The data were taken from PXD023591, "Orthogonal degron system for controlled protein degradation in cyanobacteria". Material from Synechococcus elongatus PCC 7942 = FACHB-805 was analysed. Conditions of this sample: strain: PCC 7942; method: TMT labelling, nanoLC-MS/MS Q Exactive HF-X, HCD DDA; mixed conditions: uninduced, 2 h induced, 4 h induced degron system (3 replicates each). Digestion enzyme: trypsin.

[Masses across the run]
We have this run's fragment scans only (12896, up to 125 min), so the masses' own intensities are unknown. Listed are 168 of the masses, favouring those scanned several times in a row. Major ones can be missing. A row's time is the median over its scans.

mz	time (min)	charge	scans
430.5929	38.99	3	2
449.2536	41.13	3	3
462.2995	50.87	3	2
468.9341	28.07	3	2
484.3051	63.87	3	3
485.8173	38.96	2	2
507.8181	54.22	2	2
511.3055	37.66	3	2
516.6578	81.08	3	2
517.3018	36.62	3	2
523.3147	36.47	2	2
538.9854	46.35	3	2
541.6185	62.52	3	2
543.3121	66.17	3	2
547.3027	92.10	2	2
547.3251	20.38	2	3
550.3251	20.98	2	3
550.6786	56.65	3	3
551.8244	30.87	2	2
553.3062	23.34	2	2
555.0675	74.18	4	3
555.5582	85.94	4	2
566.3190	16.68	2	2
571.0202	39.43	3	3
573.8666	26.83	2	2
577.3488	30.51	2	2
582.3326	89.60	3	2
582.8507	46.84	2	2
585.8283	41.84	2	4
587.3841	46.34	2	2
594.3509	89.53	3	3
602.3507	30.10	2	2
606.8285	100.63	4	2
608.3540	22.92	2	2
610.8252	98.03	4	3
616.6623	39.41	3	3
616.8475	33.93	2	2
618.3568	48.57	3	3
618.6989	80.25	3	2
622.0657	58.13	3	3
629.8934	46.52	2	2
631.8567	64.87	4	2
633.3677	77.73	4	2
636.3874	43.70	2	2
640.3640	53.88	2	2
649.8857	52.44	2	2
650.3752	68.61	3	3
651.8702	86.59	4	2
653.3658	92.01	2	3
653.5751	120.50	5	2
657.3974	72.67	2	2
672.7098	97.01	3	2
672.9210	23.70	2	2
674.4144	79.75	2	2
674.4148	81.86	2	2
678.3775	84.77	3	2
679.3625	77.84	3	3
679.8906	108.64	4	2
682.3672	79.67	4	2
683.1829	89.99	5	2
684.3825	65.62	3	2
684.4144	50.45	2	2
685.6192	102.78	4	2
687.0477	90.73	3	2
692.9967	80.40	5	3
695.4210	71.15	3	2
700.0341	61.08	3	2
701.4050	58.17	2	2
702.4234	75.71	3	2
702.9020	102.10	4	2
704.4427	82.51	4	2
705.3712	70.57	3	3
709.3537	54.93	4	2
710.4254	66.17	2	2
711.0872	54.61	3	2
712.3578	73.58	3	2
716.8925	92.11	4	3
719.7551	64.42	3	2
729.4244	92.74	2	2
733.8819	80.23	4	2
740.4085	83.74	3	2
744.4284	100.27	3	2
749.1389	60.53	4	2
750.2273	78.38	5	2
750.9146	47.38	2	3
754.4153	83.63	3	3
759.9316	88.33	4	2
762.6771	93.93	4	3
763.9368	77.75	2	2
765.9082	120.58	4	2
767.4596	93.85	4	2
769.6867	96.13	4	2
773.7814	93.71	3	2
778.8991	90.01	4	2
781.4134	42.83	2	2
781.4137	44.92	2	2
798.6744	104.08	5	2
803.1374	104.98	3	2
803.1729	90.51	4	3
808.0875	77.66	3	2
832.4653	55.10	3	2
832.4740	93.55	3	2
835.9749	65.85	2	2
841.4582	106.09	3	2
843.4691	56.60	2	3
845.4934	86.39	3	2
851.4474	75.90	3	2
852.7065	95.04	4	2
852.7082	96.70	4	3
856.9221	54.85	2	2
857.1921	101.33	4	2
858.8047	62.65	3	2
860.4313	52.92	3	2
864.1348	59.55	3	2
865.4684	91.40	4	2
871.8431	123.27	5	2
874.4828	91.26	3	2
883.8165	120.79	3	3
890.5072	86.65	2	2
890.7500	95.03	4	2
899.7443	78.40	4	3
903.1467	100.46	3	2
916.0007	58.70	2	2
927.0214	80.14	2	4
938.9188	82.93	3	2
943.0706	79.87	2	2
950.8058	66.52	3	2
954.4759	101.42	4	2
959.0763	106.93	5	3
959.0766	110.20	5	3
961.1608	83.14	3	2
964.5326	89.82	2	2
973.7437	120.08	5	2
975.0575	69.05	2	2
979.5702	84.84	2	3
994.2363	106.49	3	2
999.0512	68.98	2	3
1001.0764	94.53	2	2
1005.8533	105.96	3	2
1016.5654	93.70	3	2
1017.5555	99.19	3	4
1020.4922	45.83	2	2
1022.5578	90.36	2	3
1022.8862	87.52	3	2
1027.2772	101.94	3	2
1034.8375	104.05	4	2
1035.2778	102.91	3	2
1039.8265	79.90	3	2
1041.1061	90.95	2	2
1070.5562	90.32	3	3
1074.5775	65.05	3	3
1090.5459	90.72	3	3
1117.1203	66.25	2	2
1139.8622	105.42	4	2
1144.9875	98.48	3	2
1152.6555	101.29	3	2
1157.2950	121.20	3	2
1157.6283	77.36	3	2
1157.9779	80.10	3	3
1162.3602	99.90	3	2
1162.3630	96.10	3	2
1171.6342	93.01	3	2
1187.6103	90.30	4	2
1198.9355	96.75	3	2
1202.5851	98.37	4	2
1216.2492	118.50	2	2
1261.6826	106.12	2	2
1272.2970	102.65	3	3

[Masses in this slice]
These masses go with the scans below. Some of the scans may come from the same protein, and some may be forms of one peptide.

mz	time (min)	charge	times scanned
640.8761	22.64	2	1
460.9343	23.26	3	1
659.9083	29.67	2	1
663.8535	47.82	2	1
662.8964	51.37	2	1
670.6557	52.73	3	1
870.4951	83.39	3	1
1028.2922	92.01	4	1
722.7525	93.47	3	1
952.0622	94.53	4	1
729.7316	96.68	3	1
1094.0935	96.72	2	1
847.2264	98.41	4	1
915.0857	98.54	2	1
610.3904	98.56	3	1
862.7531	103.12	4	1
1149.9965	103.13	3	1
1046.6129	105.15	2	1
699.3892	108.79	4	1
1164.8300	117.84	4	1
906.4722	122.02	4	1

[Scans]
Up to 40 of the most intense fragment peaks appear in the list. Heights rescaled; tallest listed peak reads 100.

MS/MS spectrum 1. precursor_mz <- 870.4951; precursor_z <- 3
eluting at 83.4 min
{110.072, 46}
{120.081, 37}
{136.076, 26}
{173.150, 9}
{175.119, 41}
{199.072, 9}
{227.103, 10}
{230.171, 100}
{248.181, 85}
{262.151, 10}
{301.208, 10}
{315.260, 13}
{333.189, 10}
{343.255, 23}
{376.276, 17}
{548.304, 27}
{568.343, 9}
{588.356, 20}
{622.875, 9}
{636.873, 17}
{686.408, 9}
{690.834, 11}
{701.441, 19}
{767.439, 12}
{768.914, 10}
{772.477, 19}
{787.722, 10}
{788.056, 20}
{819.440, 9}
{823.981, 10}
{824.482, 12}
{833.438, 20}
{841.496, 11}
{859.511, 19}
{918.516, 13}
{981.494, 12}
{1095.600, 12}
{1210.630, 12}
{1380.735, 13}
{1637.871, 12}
ID: [TMT6plex]-LSGTIASLSGLGIDFEK[TMT6plex]ESAR
Probability: 0.99
Protein: Glutamate-ammonia ligase, glutamine synthetase type III (Synpcc7942_0169, Q31RW8)
Annotated peaks: y1 175.119, y3 333.189, y7 1095.600, y7^2 548.304, y8 1210.630, y10 1380.735, y13 1637.871, y13^2 819.440, b1 343.255, b4 588.356, b5 701.441, b6 772.477, b7 859.511, b7-H2O 841.496, a1 315.260, imm F 120.081, tag ion 230.171

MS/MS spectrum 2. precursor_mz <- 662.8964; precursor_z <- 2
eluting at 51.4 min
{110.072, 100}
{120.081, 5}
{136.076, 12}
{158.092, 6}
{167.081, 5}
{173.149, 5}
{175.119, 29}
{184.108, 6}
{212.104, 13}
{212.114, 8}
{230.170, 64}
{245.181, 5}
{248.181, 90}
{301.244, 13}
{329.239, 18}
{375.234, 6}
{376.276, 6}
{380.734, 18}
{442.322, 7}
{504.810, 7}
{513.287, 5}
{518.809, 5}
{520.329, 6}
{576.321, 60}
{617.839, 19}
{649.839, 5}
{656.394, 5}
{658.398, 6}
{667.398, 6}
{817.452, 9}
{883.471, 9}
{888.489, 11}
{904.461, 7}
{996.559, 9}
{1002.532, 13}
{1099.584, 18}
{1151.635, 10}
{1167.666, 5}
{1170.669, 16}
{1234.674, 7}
ID: [TMT6plex]-VISEFSGK[TMT6plex]
Probability: 0.90
Protein: Glutamate-ammonia ligase, glutamine synthetase type III (Synpcc7942_0169, Q31RW8)
Annotated peaks: y1 376.276, y3 520.329, y4 667.398, y6 883.471, y7 996.559, b1 329.239, b2 442.322, b4 658.398, a1 301.244, imm F 120.081, tag ion 230.170

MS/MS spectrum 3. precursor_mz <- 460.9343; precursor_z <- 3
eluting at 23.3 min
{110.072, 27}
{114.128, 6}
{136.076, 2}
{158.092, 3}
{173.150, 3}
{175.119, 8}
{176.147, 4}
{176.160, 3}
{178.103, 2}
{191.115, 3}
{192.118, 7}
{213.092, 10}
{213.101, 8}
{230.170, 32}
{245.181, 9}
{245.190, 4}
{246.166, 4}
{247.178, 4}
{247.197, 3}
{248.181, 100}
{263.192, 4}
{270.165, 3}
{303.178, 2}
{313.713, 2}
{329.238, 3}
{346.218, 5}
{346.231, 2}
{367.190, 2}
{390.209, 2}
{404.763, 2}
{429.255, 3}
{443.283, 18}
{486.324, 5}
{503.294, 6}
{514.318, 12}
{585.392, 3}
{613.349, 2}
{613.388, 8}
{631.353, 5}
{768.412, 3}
ID: [TMT6plex]-VNAVHQITNR
Probability: 0.99
Protein: Glutamate-ammonia ligase, glutamine synthetase type III (Synpcc7942_0169, Q31RW8)
Annotated peaks: y1 175.119, y3 390.209, y4 503.294, y5 631.353, y6 768.412, b1 329.238, b2 443.283, b3 514.318, b4 613.388, y1-NH3 158.092, a3 486.324, a4 585.392, imm H 110.072, tag ion 230.170

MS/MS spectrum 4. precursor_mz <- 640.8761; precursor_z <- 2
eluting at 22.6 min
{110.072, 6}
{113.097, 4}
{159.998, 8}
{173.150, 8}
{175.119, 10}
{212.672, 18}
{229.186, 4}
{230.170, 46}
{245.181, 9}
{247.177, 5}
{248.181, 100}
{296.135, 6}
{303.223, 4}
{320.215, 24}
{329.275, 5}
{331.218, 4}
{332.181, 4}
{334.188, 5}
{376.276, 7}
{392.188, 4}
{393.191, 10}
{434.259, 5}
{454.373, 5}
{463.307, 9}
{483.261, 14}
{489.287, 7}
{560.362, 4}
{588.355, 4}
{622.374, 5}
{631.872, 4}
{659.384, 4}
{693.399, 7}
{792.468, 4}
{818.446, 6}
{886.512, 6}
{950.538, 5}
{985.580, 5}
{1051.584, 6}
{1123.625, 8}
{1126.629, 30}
ID: [TMT6plex]-TGTVTESK[TMT6plex]
Probability: 0.90
Protein: Glutamate-ammonia ligase, glutamine synthetase type III (Synpcc7942_0169, Q31RW8)
Annotated peaks: y1 376.276, y2 463.307, y4 693.399, y5 792.468, y7 950.538, b1 331.218, b3 489.287, b4 588.355, b6 818.446, a1 303.223, a4 560.362, p-H2O^2 631.872, tag ion 230.170

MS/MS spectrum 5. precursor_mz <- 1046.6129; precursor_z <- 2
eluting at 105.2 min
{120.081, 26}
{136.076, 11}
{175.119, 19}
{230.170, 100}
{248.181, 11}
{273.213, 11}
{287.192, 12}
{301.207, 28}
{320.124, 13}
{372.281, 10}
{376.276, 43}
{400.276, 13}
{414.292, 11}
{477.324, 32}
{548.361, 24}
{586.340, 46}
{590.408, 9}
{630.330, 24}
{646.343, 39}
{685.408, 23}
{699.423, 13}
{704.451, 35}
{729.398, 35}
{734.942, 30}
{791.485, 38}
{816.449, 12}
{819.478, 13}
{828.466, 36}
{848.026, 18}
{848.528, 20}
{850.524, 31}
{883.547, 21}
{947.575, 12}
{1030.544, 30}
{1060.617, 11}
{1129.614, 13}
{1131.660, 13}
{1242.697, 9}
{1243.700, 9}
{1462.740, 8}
ID: [TMT6plex]-GIMDLGVDVLPYLTK[TMT6plex]
Probability: 0.99
Protein: Glutamate-ammonia ligase, glutamine synthetase type III (Synpcc7942_0169, Q31RW8)
Annotated peaks: y1 376.276, y2 477.324, y3 590.408, y5 850.524, b1 287.192, b2 400.276, b4 646.343, b6 816.449, b8 1030.544, b9 1129.614, b10 1242.697, a2 372.281, imm Y 136.076, tag ion 230.170, b10 isotope 1243.700
Probably mixed in: [TMT6plex]-AIGDLPSK[TMT6plex]EVLIAQIAGAINGVATK[TMT6plex], 3+, precursor 1046.30. Ions: b2 414.292, y3 548.361, b4 586.340, b5 699.423, y5 704.451

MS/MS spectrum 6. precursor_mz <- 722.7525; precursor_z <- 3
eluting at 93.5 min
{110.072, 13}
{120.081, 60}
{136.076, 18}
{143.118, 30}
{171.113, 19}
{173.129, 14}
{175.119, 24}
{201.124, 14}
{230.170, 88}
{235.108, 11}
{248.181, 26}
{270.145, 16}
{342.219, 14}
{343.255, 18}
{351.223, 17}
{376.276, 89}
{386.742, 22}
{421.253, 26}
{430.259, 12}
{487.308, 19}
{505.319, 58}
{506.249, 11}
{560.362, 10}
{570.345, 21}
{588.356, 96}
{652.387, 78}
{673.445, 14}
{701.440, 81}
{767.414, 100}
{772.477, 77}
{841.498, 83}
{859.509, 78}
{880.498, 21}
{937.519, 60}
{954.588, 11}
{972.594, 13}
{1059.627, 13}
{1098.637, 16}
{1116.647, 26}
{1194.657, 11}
Against scan 1, the neutral mass is about 443.23 Da lighter. Recurring here: that scan's b1, b4, b5, b6 and b7. Shifted by that mass: that scan's y7 to 652.387 (y3 here), y8 to 767.414 (y4 here), y10 to 937.519 (y6 here), y13 to 1194.657 (y9 here).
ID: [TMT6plex]-LSGTIASLSGLGIDFEK[TMT6plex]
Probability: 0.99
Protein: Glutamate-ammonia ligase, glutamine synthetase type III (Synpcc7942_0169, Q31RW8)
Annotated peaks: y1 376.276, y2 505.319, y3 652.387, y4 767.414, y5 880.498, y6 937.519, y9 1194.657, b1 343.255, b3 487.308, b4 588.356, b5 701.440, b6 772.477, b7 859.509, b8 972.594, b9 1059.627, b10 1116.647, b4-H2O 570.345, b7-H2O 841.498, b8-H2O 954.588, b10-H2O 1098.637, a4 560.362, a5 673.445, int(GL-CO) 143.118, int(GL) 171.113, int(SL-CO) 173.129, int(SL) 201.124, imm F 120.081, tag ion 230.170

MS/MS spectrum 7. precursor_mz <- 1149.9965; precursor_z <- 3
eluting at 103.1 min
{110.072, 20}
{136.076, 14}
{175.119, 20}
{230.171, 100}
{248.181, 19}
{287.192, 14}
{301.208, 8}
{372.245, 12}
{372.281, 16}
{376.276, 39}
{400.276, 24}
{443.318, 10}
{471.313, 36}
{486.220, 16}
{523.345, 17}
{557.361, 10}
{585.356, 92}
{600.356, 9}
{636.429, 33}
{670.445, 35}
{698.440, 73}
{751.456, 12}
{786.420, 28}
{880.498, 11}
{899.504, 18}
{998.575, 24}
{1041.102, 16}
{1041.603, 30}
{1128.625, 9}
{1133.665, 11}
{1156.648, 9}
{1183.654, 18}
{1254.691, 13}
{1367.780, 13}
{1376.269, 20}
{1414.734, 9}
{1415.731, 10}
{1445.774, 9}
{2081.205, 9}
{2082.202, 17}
ID: [TMT6plex]-GLANLPTTADALPVLK[TMT6plex]EEYIEDLFK[TMT6plex]
Probability: 0.99
Protein: Glutamate-ammonia ligase, glutamine synthetase type III (Synpcc7942_0169, Q31RW8)
Annotated peaks: y1 376.276, y2 523.345, y3 636.429, y4 751.456, y5 880.498, y7 1156.648, y9 1414.734, y13 2081.205, y13^2 1041.102, b1 287.192, b2 400.276, b3 471.313, b4 585.356, b5 698.440, b10 1183.654, b11 1254.691, b12 1367.780, a2 372.281, a3 443.318, a4 557.361, a5 670.445, int(PTTAD) 486.220, imm Y 136.076, tag ion 230.171, y13^2 isotope 1041.603, y9 isotope 1415.731, y13 isotope 2082.202

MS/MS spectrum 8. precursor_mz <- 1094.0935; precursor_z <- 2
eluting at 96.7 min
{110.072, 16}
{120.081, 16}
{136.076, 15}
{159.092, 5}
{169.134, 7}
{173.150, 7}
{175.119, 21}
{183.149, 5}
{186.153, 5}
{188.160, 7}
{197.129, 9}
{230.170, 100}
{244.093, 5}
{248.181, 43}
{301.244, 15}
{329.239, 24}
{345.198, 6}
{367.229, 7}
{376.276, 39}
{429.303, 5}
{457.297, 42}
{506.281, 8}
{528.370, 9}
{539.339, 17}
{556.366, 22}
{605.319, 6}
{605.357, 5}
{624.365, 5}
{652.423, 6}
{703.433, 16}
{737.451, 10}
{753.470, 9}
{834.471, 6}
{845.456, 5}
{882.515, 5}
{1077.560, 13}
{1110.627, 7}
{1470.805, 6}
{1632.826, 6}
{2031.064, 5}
ID: [TMT6plex]-VQVFMQDVEETLYK[TMT6plex]
Probability: 0.99
Protein: Glutamate-ammonia ligase, glutamine synthetase type III (Synpcc7942_0169, Q31RW8)
Annotated peaks: y1 376.276, y2 539.339, y3 652.423, y4 753.470, y5 882.515, y7 1110.627, b1 329.239, b2 457.297, b3 556.366, b4 703.433, b5 834.471, b7 1077.560, a1 301.244, a2 429.303, a3 528.370, int(QD) 244.093, imm F 120.081, imm Y 136.076, tag ion 230.170

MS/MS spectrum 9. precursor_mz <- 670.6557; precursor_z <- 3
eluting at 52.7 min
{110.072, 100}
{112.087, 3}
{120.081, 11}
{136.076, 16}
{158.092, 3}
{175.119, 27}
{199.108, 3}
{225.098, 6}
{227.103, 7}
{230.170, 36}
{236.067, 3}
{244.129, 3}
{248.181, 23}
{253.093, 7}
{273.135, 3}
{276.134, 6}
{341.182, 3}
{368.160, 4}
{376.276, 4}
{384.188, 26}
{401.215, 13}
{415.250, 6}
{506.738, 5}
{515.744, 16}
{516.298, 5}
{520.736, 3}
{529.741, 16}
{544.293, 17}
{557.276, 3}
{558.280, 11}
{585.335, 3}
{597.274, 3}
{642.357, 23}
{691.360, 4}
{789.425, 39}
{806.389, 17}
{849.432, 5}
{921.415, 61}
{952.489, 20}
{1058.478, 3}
ID: [TMT6plex]-GQEFDDHYFGAIPER
Probability: 0.99
Protein: Glutamate-ammonia ligase, glutamine synthetase type III (Synpcc7942_0169, Q31RW8)
Annotated peaks: y1 175.119, y3 401.215, y5 585.335, y6 642.357, y7 789.425, y8 952.489, b2 415.250, b3 544.293, b4 691.360, b5 806.389, b6 921.415, b7 1058.478, b7^2 529.741, y1-NH3 158.092, y3-NH3 384.188, b7-H2O^2 520.736, a3 516.298, int(PE-CO) 199.108, int(DH-CO) 225.098, int(PE) 227.103, int(DH) 253.093, int(FGA) 276.134, int(YFG) 368.160, imm H 110.072, imm R-NH3 112.087, imm F 120.081, imm Y 136.076, tag ion 230.170

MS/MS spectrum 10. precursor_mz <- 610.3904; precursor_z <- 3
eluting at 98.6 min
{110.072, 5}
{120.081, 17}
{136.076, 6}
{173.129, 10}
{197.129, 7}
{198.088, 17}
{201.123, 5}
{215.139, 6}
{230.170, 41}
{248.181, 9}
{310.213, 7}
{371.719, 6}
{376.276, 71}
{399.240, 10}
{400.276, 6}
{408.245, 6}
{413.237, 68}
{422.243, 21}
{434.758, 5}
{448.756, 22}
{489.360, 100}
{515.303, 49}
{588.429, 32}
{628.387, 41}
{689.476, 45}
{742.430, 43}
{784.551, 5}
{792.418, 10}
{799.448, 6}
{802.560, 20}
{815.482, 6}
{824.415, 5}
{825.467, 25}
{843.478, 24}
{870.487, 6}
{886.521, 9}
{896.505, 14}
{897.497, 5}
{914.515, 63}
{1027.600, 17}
ID: [TMT6plex]-GLDLNTAILTVLK[TMT6plex]
Probability: 0.99
Protein: Glutamate-ammonia ligase, glutamine synthetase type III (Synpcc7942_0169, Q31RW8)
Annotated peaks: y1 376.276, y2 489.360, y3 588.429, y4 689.476, y5 802.560, b2 400.276, b3 515.303, b4 628.387, b5 742.430, b6 843.478, b7 914.515, b8 1027.600, y5-H2O 784.551, b6-H2O 825.467, b7-H2O 896.505, b7-NH3 897.497, a6 815.482, a7 886.521, int(TV-CO) 173.129, int(LT-H2O) 197.129, int(TV) 201.123, int(LT) 215.139, tag ion 230.170

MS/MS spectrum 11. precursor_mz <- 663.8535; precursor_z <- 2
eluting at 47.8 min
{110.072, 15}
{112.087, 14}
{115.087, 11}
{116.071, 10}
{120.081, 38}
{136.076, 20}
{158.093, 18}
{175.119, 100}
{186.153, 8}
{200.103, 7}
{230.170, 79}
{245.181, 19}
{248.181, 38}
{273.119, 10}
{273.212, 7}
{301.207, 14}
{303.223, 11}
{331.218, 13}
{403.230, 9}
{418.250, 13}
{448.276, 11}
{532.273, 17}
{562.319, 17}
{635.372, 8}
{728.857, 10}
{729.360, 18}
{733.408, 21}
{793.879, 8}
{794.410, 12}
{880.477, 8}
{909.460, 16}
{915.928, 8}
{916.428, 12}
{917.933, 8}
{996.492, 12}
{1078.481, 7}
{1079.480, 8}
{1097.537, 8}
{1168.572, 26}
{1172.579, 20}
ID: [TMT6plex]-TSPFAFTGNR
Probability: 0.99
Protein: Glutamate-ammonia ligase, glutamine synthetase type III (Synpcc7942_0169, Q31RW8)
Annotated peaks: y1 175.119, y8 909.460, y9 996.492, b1 331.218, b2 418.250, b5 733.408, b6 880.477, y1-NH3 158.093, a1 303.223, int(TGN) 273.119, imm R-NH3 112.087, imm F 120.081, tag ion 230.170
Probably mixed in: [TMT6plex]-AFNTMVYREDEIDR, 3+, precursor 663.33. Ions: y3 403.230, b2 448.276, y4 532.273, b3 562.319, b5 794.410

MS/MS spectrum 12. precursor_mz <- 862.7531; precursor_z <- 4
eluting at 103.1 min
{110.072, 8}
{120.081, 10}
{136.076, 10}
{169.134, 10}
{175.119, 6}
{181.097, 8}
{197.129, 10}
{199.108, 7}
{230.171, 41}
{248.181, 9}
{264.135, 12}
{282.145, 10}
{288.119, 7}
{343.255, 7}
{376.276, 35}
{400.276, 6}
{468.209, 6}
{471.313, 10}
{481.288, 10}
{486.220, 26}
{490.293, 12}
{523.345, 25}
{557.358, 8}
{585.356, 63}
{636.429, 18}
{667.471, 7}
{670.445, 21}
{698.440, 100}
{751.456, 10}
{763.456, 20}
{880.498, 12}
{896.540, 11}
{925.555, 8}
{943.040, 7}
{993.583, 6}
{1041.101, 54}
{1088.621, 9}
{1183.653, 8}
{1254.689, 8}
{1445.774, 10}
Same neutral mass as scan 7, in a different charge state and at about the same time. Recurring here: scan 7's b10, b11, y1, y2, y3, y4, y5 and y13^2.
ID: [TMT6plex]-GLANLPTTADALPVLK[TMT6plex]EEYIEDLFK[TMT6plex]
Probability: 0.90
Protein: Glutamate-ammonia ligase, glutamine synthetase type III (Synpcc7942_0169, Q31RW8)
Annotated peaks: y1 376.276, y2 523.345, y3 636.429, y4 751.456, y5 880.498, y6 993.583, y11^2 943.040, y13^2 1041.101, b2 400.276, b3 471.313, b4 585.356, b5 698.440, b7 896.540, b10 1183.653, b11 1254.689, a4 557.358, a5 670.445, int(PV-CO) 169.134, int(PT-H2O) 181.097, int(PV) 197.129, int(PT) 199.108, int(TAD) 288.119, int(PTTAD) 486.220, int(PVLK[TMT6plex]) 667.471, int(PVLK[TMT6plex]EE) 925.555, imm F 120.081, imm Y 136.076, tag ion 230.171

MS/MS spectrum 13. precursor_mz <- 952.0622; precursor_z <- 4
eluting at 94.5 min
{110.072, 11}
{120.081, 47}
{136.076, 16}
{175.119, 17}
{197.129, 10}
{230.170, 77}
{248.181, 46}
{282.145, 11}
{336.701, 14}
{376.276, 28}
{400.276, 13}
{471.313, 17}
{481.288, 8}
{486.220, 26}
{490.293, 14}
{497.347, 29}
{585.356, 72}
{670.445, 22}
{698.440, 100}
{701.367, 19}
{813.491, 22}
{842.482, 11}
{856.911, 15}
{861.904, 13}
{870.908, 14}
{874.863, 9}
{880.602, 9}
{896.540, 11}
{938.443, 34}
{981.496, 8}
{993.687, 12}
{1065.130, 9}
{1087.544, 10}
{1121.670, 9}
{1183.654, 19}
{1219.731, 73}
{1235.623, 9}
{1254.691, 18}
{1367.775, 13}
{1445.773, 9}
Compared with scan 12, the neutral mass is about 357.24 Da heavier. The peaks in common include that scan's b2, b3, b4, b5, b7, b10, b11 and y1. Shifted by that mass, divided by the ion's charge: that scan's y3 to 993.687 (y4 here), y11^2 to 1121.670 (y12^2 here), y13^2 to 1219.731 (y14^2 here).
ID: [TMT6plex]-GLANLPTTADALPVLK[TMT6plex]EEYIEDLFK[TMT6plex]K[TMT6plex]
Probability: 0.99
Protein: Glutamate-ammonia ligase, glutamine synthetase type III (Synpcc7942_0169, Q31RW8)
Annotated peaks: y1 376.276, y3 880.602, y4 993.687, y4^2 497.347, y11^2 1065.130, y12^2 1121.670, y14^2 1219.731, y14^3 813.491, y16^3 874.863, b2 400.276, b3 471.313, b4 585.356, b5 698.440, b7 896.540, b10 1183.654, b11 1254.691, b12 1367.775, a5 670.445, int(PV) 197.129, int(PTTAD) 486.220, imm F 120.081, imm Y 136.076, tag ion 230.170

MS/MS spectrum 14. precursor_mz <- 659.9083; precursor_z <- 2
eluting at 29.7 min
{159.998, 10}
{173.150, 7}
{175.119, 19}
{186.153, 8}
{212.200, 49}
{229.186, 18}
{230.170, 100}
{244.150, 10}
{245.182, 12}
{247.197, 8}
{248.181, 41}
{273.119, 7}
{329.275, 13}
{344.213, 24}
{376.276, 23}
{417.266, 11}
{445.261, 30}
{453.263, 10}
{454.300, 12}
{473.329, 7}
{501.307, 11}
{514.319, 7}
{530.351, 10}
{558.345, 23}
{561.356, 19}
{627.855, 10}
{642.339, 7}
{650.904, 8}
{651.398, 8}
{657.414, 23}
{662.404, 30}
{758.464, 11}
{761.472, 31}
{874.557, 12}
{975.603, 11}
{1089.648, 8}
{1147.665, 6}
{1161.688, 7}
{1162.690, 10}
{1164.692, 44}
ID: [TMT6plex]-NTIVTGQK[TMT6plex]
Probability: 0.99
Protein: Glutamate-ammonia ligase, glutamine synthetase type III (Synpcc7942_0169, Q31RW8)
Annotated peaks: y1 376.276, y3 561.356, y4 662.404, y5 761.472, y6 874.557, y7 975.603, b1 344.213, b2 445.261, b3 558.345, b4 657.414, b5 758.464, a2 417.266, a3 530.351, p-H2O^2 650.904, p-NH3^2 651.398, tag ion 230.170

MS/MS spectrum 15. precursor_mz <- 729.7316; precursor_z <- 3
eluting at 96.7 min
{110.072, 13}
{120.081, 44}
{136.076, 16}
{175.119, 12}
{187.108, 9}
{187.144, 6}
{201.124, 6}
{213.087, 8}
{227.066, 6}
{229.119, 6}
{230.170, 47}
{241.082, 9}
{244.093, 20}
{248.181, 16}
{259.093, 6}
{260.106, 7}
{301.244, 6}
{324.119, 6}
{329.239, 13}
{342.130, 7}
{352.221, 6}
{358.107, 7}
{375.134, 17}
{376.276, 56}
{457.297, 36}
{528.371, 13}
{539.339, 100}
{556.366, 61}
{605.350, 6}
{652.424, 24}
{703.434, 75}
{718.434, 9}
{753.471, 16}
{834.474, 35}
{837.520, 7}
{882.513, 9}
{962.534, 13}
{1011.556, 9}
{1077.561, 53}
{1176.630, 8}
The same neutral mass as scan 8, in a different charge state and at about the same time. Shared peaks include that scan's b4, b5, b7, y1, y2, y3, y4 and y5.
ID: [TMT6plex]-VQVFMQDVEETLYK[TMT6plex]
Probability: 0.99
Protein: Glutamate-ammonia ligase, glutamine synthetase type III (Synpcc7942_0169, Q31RW8)
Annotated peaks: y1 376.276, y2 539.339, y3 652.424, y4 753.471, y5 882.513, y6 1011.556, b1 329.239, b2 457.297, b3 556.366, b4 703.434, b5 834.474, b6 962.534, b7 1077.561, b8 1176.630, a1 301.244, a3 528.371, int(VE-CO) 201.124, int(VE) 229.119, int(EE-H2O) 241.082, int(QD) 244.093, int(EE) 259.093, int(MQ) 260.106, int(MQD) 375.134, imm F 120.081, imm Y 136.076, tag ion 230.170

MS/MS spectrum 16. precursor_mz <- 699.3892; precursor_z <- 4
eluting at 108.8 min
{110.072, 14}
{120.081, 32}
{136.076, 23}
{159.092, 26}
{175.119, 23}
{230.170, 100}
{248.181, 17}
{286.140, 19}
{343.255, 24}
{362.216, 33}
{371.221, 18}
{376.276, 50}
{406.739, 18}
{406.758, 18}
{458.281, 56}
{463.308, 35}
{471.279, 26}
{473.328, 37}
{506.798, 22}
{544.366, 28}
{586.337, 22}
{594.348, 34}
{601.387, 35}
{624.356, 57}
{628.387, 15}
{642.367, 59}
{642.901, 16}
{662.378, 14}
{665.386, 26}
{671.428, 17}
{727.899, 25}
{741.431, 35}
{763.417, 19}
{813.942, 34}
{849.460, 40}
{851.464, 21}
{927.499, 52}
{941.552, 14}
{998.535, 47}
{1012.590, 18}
ID: [TMT6plex]-LDPSVADAVATAMK[TMT6plex]DWAMSK[TMT6plex]
Probability: 0.90
Protein: Glutamate-ammonia ligase, glutamine synthetase type III (Synpcc7942_0169, Q31RW8)
Annotated peaks: y1 376.276, y2 463.308, y3 594.348, y4 665.386, y5 851.464, y7^2 662.378, y8^2 727.899, y9^2 763.417, y10^2 813.942, y11^2 849.460, b1 343.255, b2 458.281, b4 642.367, b5 741.431, b7 927.499, b8 998.535, b4-H2O 624.356, int(VAD) 286.140, imm W 159.092, tag ion 230.170

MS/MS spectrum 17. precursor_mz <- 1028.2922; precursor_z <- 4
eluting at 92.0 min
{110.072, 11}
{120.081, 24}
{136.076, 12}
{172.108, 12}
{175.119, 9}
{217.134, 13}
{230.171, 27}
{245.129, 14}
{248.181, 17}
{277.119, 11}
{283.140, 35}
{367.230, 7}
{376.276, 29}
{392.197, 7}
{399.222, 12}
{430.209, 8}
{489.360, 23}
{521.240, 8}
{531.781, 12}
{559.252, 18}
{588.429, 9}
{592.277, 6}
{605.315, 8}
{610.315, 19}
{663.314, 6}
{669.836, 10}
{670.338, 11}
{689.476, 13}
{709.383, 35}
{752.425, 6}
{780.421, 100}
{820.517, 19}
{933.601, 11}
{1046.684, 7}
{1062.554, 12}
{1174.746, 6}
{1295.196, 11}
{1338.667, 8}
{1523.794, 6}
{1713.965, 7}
ID: [TMT6plex]-HNEVAPGQFEIAPFFEAANVASDHQQLIMTVLK[TMT6plex]
Probability: 0.90
Protein: Glutamate-ammonia ligase, glutamine synthetase type III (Synpcc7942_0169, Q31RW8)
Annotated peaks: y1 376.276, y2 489.360, y3 588.429, y4 689.476, y5 820.517, y6 933.601, y7 1046.684, y8 1174.746, b1 367.230, b3 610.315, b4 709.383, b5 780.421, b8 1062.554, b8^2 531.781, b9^2 605.315, b10 1338.667, b10^2 669.836, a5 752.425, int(PF-CO) 217.134, int(PF) 245.129, int(FE) 277.119, int(PGQ) 283.140, int(PFF) 392.197, int(PGQF) 430.209, int(PFFE) 521.240, int(PGQFE) 559.252, int(PFFEA) 592.277, int(PFFEAA) 663.314, imm H 110.072, imm F 120.081, tag ion 230.171, b10^2 isotope 670.338

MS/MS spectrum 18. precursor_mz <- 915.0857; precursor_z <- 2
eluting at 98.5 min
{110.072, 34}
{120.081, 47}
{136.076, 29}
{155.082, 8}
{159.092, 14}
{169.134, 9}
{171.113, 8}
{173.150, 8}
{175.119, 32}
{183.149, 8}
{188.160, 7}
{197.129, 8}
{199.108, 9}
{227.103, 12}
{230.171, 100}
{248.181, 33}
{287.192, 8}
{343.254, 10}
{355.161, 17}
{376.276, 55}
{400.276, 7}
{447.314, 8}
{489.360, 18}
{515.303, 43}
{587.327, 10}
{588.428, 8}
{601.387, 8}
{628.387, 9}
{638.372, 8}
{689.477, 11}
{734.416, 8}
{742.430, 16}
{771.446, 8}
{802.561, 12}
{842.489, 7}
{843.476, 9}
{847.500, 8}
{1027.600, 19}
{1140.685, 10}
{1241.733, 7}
Same neutral mass as scan 10, in a different charge state and at about the same time. The peaks in common include that scan's b5, b6, b8, y1, y2, y3, y4 and y5.
ID: [TMT6plex]-GLDLNTAILTVLK[TMT6plex]
Probability: 0.99
Protein: Glutamate-ammonia ligase, glutamine synthetase type III (Synpcc7942_0169, Q31RW8)
Annotated peaks: y1 376.276, y2 489.360, y3 588.428, y4 689.477, y5 802.561, y9^2 601.387, b1 287.192, b2 400.276, b3 515.303, b4 628.387, b5 742.430, b6 843.476, b8 1027.600, b9 1140.685, b10 1241.733, tag ion 230.171

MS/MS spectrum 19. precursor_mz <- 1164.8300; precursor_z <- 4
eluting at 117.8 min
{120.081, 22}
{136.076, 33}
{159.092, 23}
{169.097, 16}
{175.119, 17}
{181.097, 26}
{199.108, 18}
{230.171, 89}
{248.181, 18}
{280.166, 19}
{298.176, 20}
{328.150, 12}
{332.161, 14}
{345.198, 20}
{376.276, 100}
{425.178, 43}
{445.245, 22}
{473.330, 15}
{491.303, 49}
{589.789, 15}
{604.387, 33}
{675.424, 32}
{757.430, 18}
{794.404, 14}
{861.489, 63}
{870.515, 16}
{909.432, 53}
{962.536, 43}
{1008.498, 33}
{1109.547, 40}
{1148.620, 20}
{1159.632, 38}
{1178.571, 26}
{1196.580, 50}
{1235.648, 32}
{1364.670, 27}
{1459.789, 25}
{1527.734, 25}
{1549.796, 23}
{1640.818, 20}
ID: [TMT6plex]-GYTGWDVTSPAYIM[Oxidation]ETDNGSTLC[Carbamidomethyl]IPTVFVSWTGEALDK[TMT6plex]
Probability: 0.90
Protein: Glutamate-ammonia ligase, glutamine synthetase type III (Synpcc7942_0169, Q31RW8)
Annotated peaks: y1 376.276, y2 491.303, y3 604.387, y4 675.424, y6 861.489, y7 962.536, y8 1148.620, y9 1235.648, b5 794.404, b6 909.432, b7 1008.498, b8 1109.547, b9 1196.580, b11 1364.670, b12 1527.734, b13 1640.818, b9-H2O 1178.571, int(PA) 169.097, int(PT-H2O) 181.097, int(PT) 199.108, int(PTV-H2O) 280.166, int(PTV) 298.176, int(PAY) 332.161, int(PAYI) 445.245, imm F 120.081, imm Y 136.076, imm W 159.092, tag ion 230.171

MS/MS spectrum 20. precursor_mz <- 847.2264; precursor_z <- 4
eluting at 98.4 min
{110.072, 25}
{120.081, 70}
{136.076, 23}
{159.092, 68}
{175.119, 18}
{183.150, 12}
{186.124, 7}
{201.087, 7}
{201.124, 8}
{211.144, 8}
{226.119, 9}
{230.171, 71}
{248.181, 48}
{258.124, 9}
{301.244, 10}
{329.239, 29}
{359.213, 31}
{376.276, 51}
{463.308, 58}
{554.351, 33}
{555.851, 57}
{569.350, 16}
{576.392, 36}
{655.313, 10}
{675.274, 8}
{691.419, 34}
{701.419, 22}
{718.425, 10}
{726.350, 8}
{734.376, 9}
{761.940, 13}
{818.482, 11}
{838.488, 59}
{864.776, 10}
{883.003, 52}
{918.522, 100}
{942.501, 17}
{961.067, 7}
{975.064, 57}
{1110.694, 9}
ID: [TMT6plex]-EPLPSK[TMT6plex]PPMSLEAIWAENVFDLSK[TMT6plex]
Probability: 0.99
Protein: Glutamate-ammonia ligase, glutamine synthetase type III (Synpcc7942_0169, Q31RW8)
Annotated peaks: y1 376.276, y2 463.308, y3 576.392, y4 691.419, y5 838.488, b1 359.213, b3 569.350, b6 1110.694, b6^2 555.851, b9^2 718.425, b10^2 761.940, b11^2 818.482, b12^2 883.003, b13^2 918.522, b14^2 975.064, int(PL-CO) 183.150, int(EA) 201.087, int(SL) 201.124, int(PL) 211.144, int(WA) 258.124, int(PPMSLE) 655.313, imm F 120.081, imm W 159.092, tag ion 230.171

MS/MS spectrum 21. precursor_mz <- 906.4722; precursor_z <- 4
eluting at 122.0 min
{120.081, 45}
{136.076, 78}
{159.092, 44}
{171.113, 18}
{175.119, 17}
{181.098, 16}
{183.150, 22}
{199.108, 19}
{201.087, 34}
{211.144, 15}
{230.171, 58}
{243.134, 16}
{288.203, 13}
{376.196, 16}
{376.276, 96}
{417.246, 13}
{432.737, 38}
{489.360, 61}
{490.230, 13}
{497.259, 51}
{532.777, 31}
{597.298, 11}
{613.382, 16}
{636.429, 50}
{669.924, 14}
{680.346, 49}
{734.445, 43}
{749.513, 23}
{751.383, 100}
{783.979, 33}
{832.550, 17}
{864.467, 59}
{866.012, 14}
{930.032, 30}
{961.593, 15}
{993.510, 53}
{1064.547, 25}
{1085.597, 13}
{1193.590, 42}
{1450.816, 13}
ID: [TMT6plex]-TYADALEAEVADSFWPLPTYQEM[Oxidation]LFIK[TMT6plex]
Probability: 0.90
Protein: Glutamate-ammonia ligase, glutamine synthetase type III (Synpcc7942_0169, Q31RW8)
Annotated peaks: y1 376.276, y2 489.360, y3 636.429, y4 749.513, b4 680.346, b5 751.383, b6 864.467, b7 993.510, b8 1064.547, b9 1193.590, y5-CH4SO 832.550, y6-CH4SO 961.593, y10-CH4SO 1450.816, int(VA) 171.113, int(PT-H2O) 181.098, int(PL-CO) 183.150, int(PT) 199.108, int(EA) 201.087, int(PL) 211.144, int(LE) 243.134, int(PTYQ) 490.230, imm F 120.081, imm Y 136.076, imm W 159.092, tag ion 230.171

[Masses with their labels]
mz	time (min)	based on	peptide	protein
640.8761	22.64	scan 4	[TMT6plex]-TGTVTESK[TMT6plex]	Glutamate-ammonia ligase, glutamine synthetase type III (Q31RW8)
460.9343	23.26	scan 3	[TMT6plex]-VNAVHQITNR	Glutamate-ammonia ligase, glutamine synthetase type III (Q31RW8)
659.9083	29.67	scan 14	[TMT6plex]-NTIVTGQK[TMT6plex]	Glutamate-ammonia ligase, glutamine synthetase type III (Q31RW8)
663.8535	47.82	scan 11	[TMT6plex]-TSPFAFTGNR	Glutamate-ammonia ligase, glutamine synthetase type III (Q31RW8)
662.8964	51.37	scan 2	[TMT6plex]-VISEFSGK[TMT6plex]	Glutamate-ammonia ligase, glutamine synthetase type III (Q31RW8)
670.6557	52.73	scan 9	[TMT6plex]-GQEFDDHYFGAIPER	Glutamate-ammonia ligase, glutamine synthetase type III (Q31RW8)
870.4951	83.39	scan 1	[TMT6plex]-LSGTIASLSGLGIDFEK[TMT6plex]ESAR	Glutamate-ammonia ligase, glutamine synthetase type III (Q31RW8)
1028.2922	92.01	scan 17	[TMT6plex]-HNEVAPGQFEIAPFFEAANVASDHQQLIMTVLK[TMT6plex]	Glutamate-ammonia ligase, glutamine synthetase type III (Q31RW8)
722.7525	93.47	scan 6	[TMT6plex]-LSGTIASLSGLGIDFEK[TMT6plex]	Glutamate-ammonia ligase, glutamine synthetase type III (Q31RW8)
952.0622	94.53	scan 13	[TMT6plex]-GLANLPTTADALPVLK[TMT6plex]EEYIEDLFK[TMT6plex]K[TMT6plex]	Glutamate-ammonia ligase, glutamine synthetase type III (Q31RW8)
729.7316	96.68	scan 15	[TMT6plex]-VQVFMQDVEETLYK[TMT6plex]	Glutamate-ammonia ligase, glutamine synthetase type III (Q31RW8)
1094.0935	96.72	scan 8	[TMT6plex]-VQVFMQDVEETLYK[TMT6plex]	Glutamate-ammonia ligase, glutamine synthetase type III (Q31RW8)
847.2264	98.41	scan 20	[TMT6plex]-EPLPSK[TMT6plex]PPMSLEAIWAENVFDLSK[TMT6plex]	Glutamate-ammonia ligase, glutamine synthetase type III (Q31RW8)
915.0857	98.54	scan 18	[TMT6plex]-GLDLNTAILTVLK[TMT6plex]	Glutamate-ammonia ligase, glutamine synthetase type III (Q31RW8)
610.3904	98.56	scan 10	[TMT6plex]-GLDLNTAILTVLK[TMT6plex]	Glutamate-ammonia ligase, glutamine synthetase type III (Q31RW8)
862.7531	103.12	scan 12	[TMT6plex]-GLANLPTTADALPVLK[TMT6plex]EEYIEDLFK[TMT6plex]	Glutamate-ammonia ligase, glutamine synthetase type III (Q31RW8)
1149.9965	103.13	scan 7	[TMT6plex]-GLANLPTTADALPVLK[TMT6plex]EEYIEDLFK[TMT6plex]	Glutamate-ammonia ligase, glutamine synthetase type III (Q31RW8)
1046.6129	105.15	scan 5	[TMT6plex]-GIMDLGVDVLPYLTK[TMT6plex]	Glutamate-ammonia ligase, glutamine synthetase type III (Q31RW8)
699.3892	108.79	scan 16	[TMT6plex]-LDPSVADAVATAMK[TMT6plex]DWAMSK[TMT6plex]	Glutamate-ammonia ligase, glutamine synthetase type III (Q31RW8)
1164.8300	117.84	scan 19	[TMT6plex]-GYTGWDVTSPAYIM[Oxidation]ETDNGSTLC[Carbamidomethyl]IPTVFVSWTGEALDK[TMT6plex]	Glutamate-ammonia ligase, glutamine synthetase type III (Q31RW8)
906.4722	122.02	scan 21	[TMT6plex]-TYADALEAEVADSFWPLPTYQEM[Oxidation]LFIK[TMT6plex]	Glutamate-ammonia ligase, glutamine synthetase type III (Q31RW8)

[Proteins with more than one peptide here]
- Scans 1, 2, 3, 4, 5, 6, 7, 8, 9, 10, 11, 12, 13, 14, 15, 16, 17, 18, 19, 20 and 21: 18 peptides of Glutamate-ammonia ligase, glutamine synthetase type III (Synpcc7942_0169, Q31RW8). These scans cover residues 8-41, 56-83, 115-122, 147-184, 253-281, 290-322, 432-439, 442-456, 464-473, 514-526, 555-580, 630-650 and 697-723 of its 723 residues.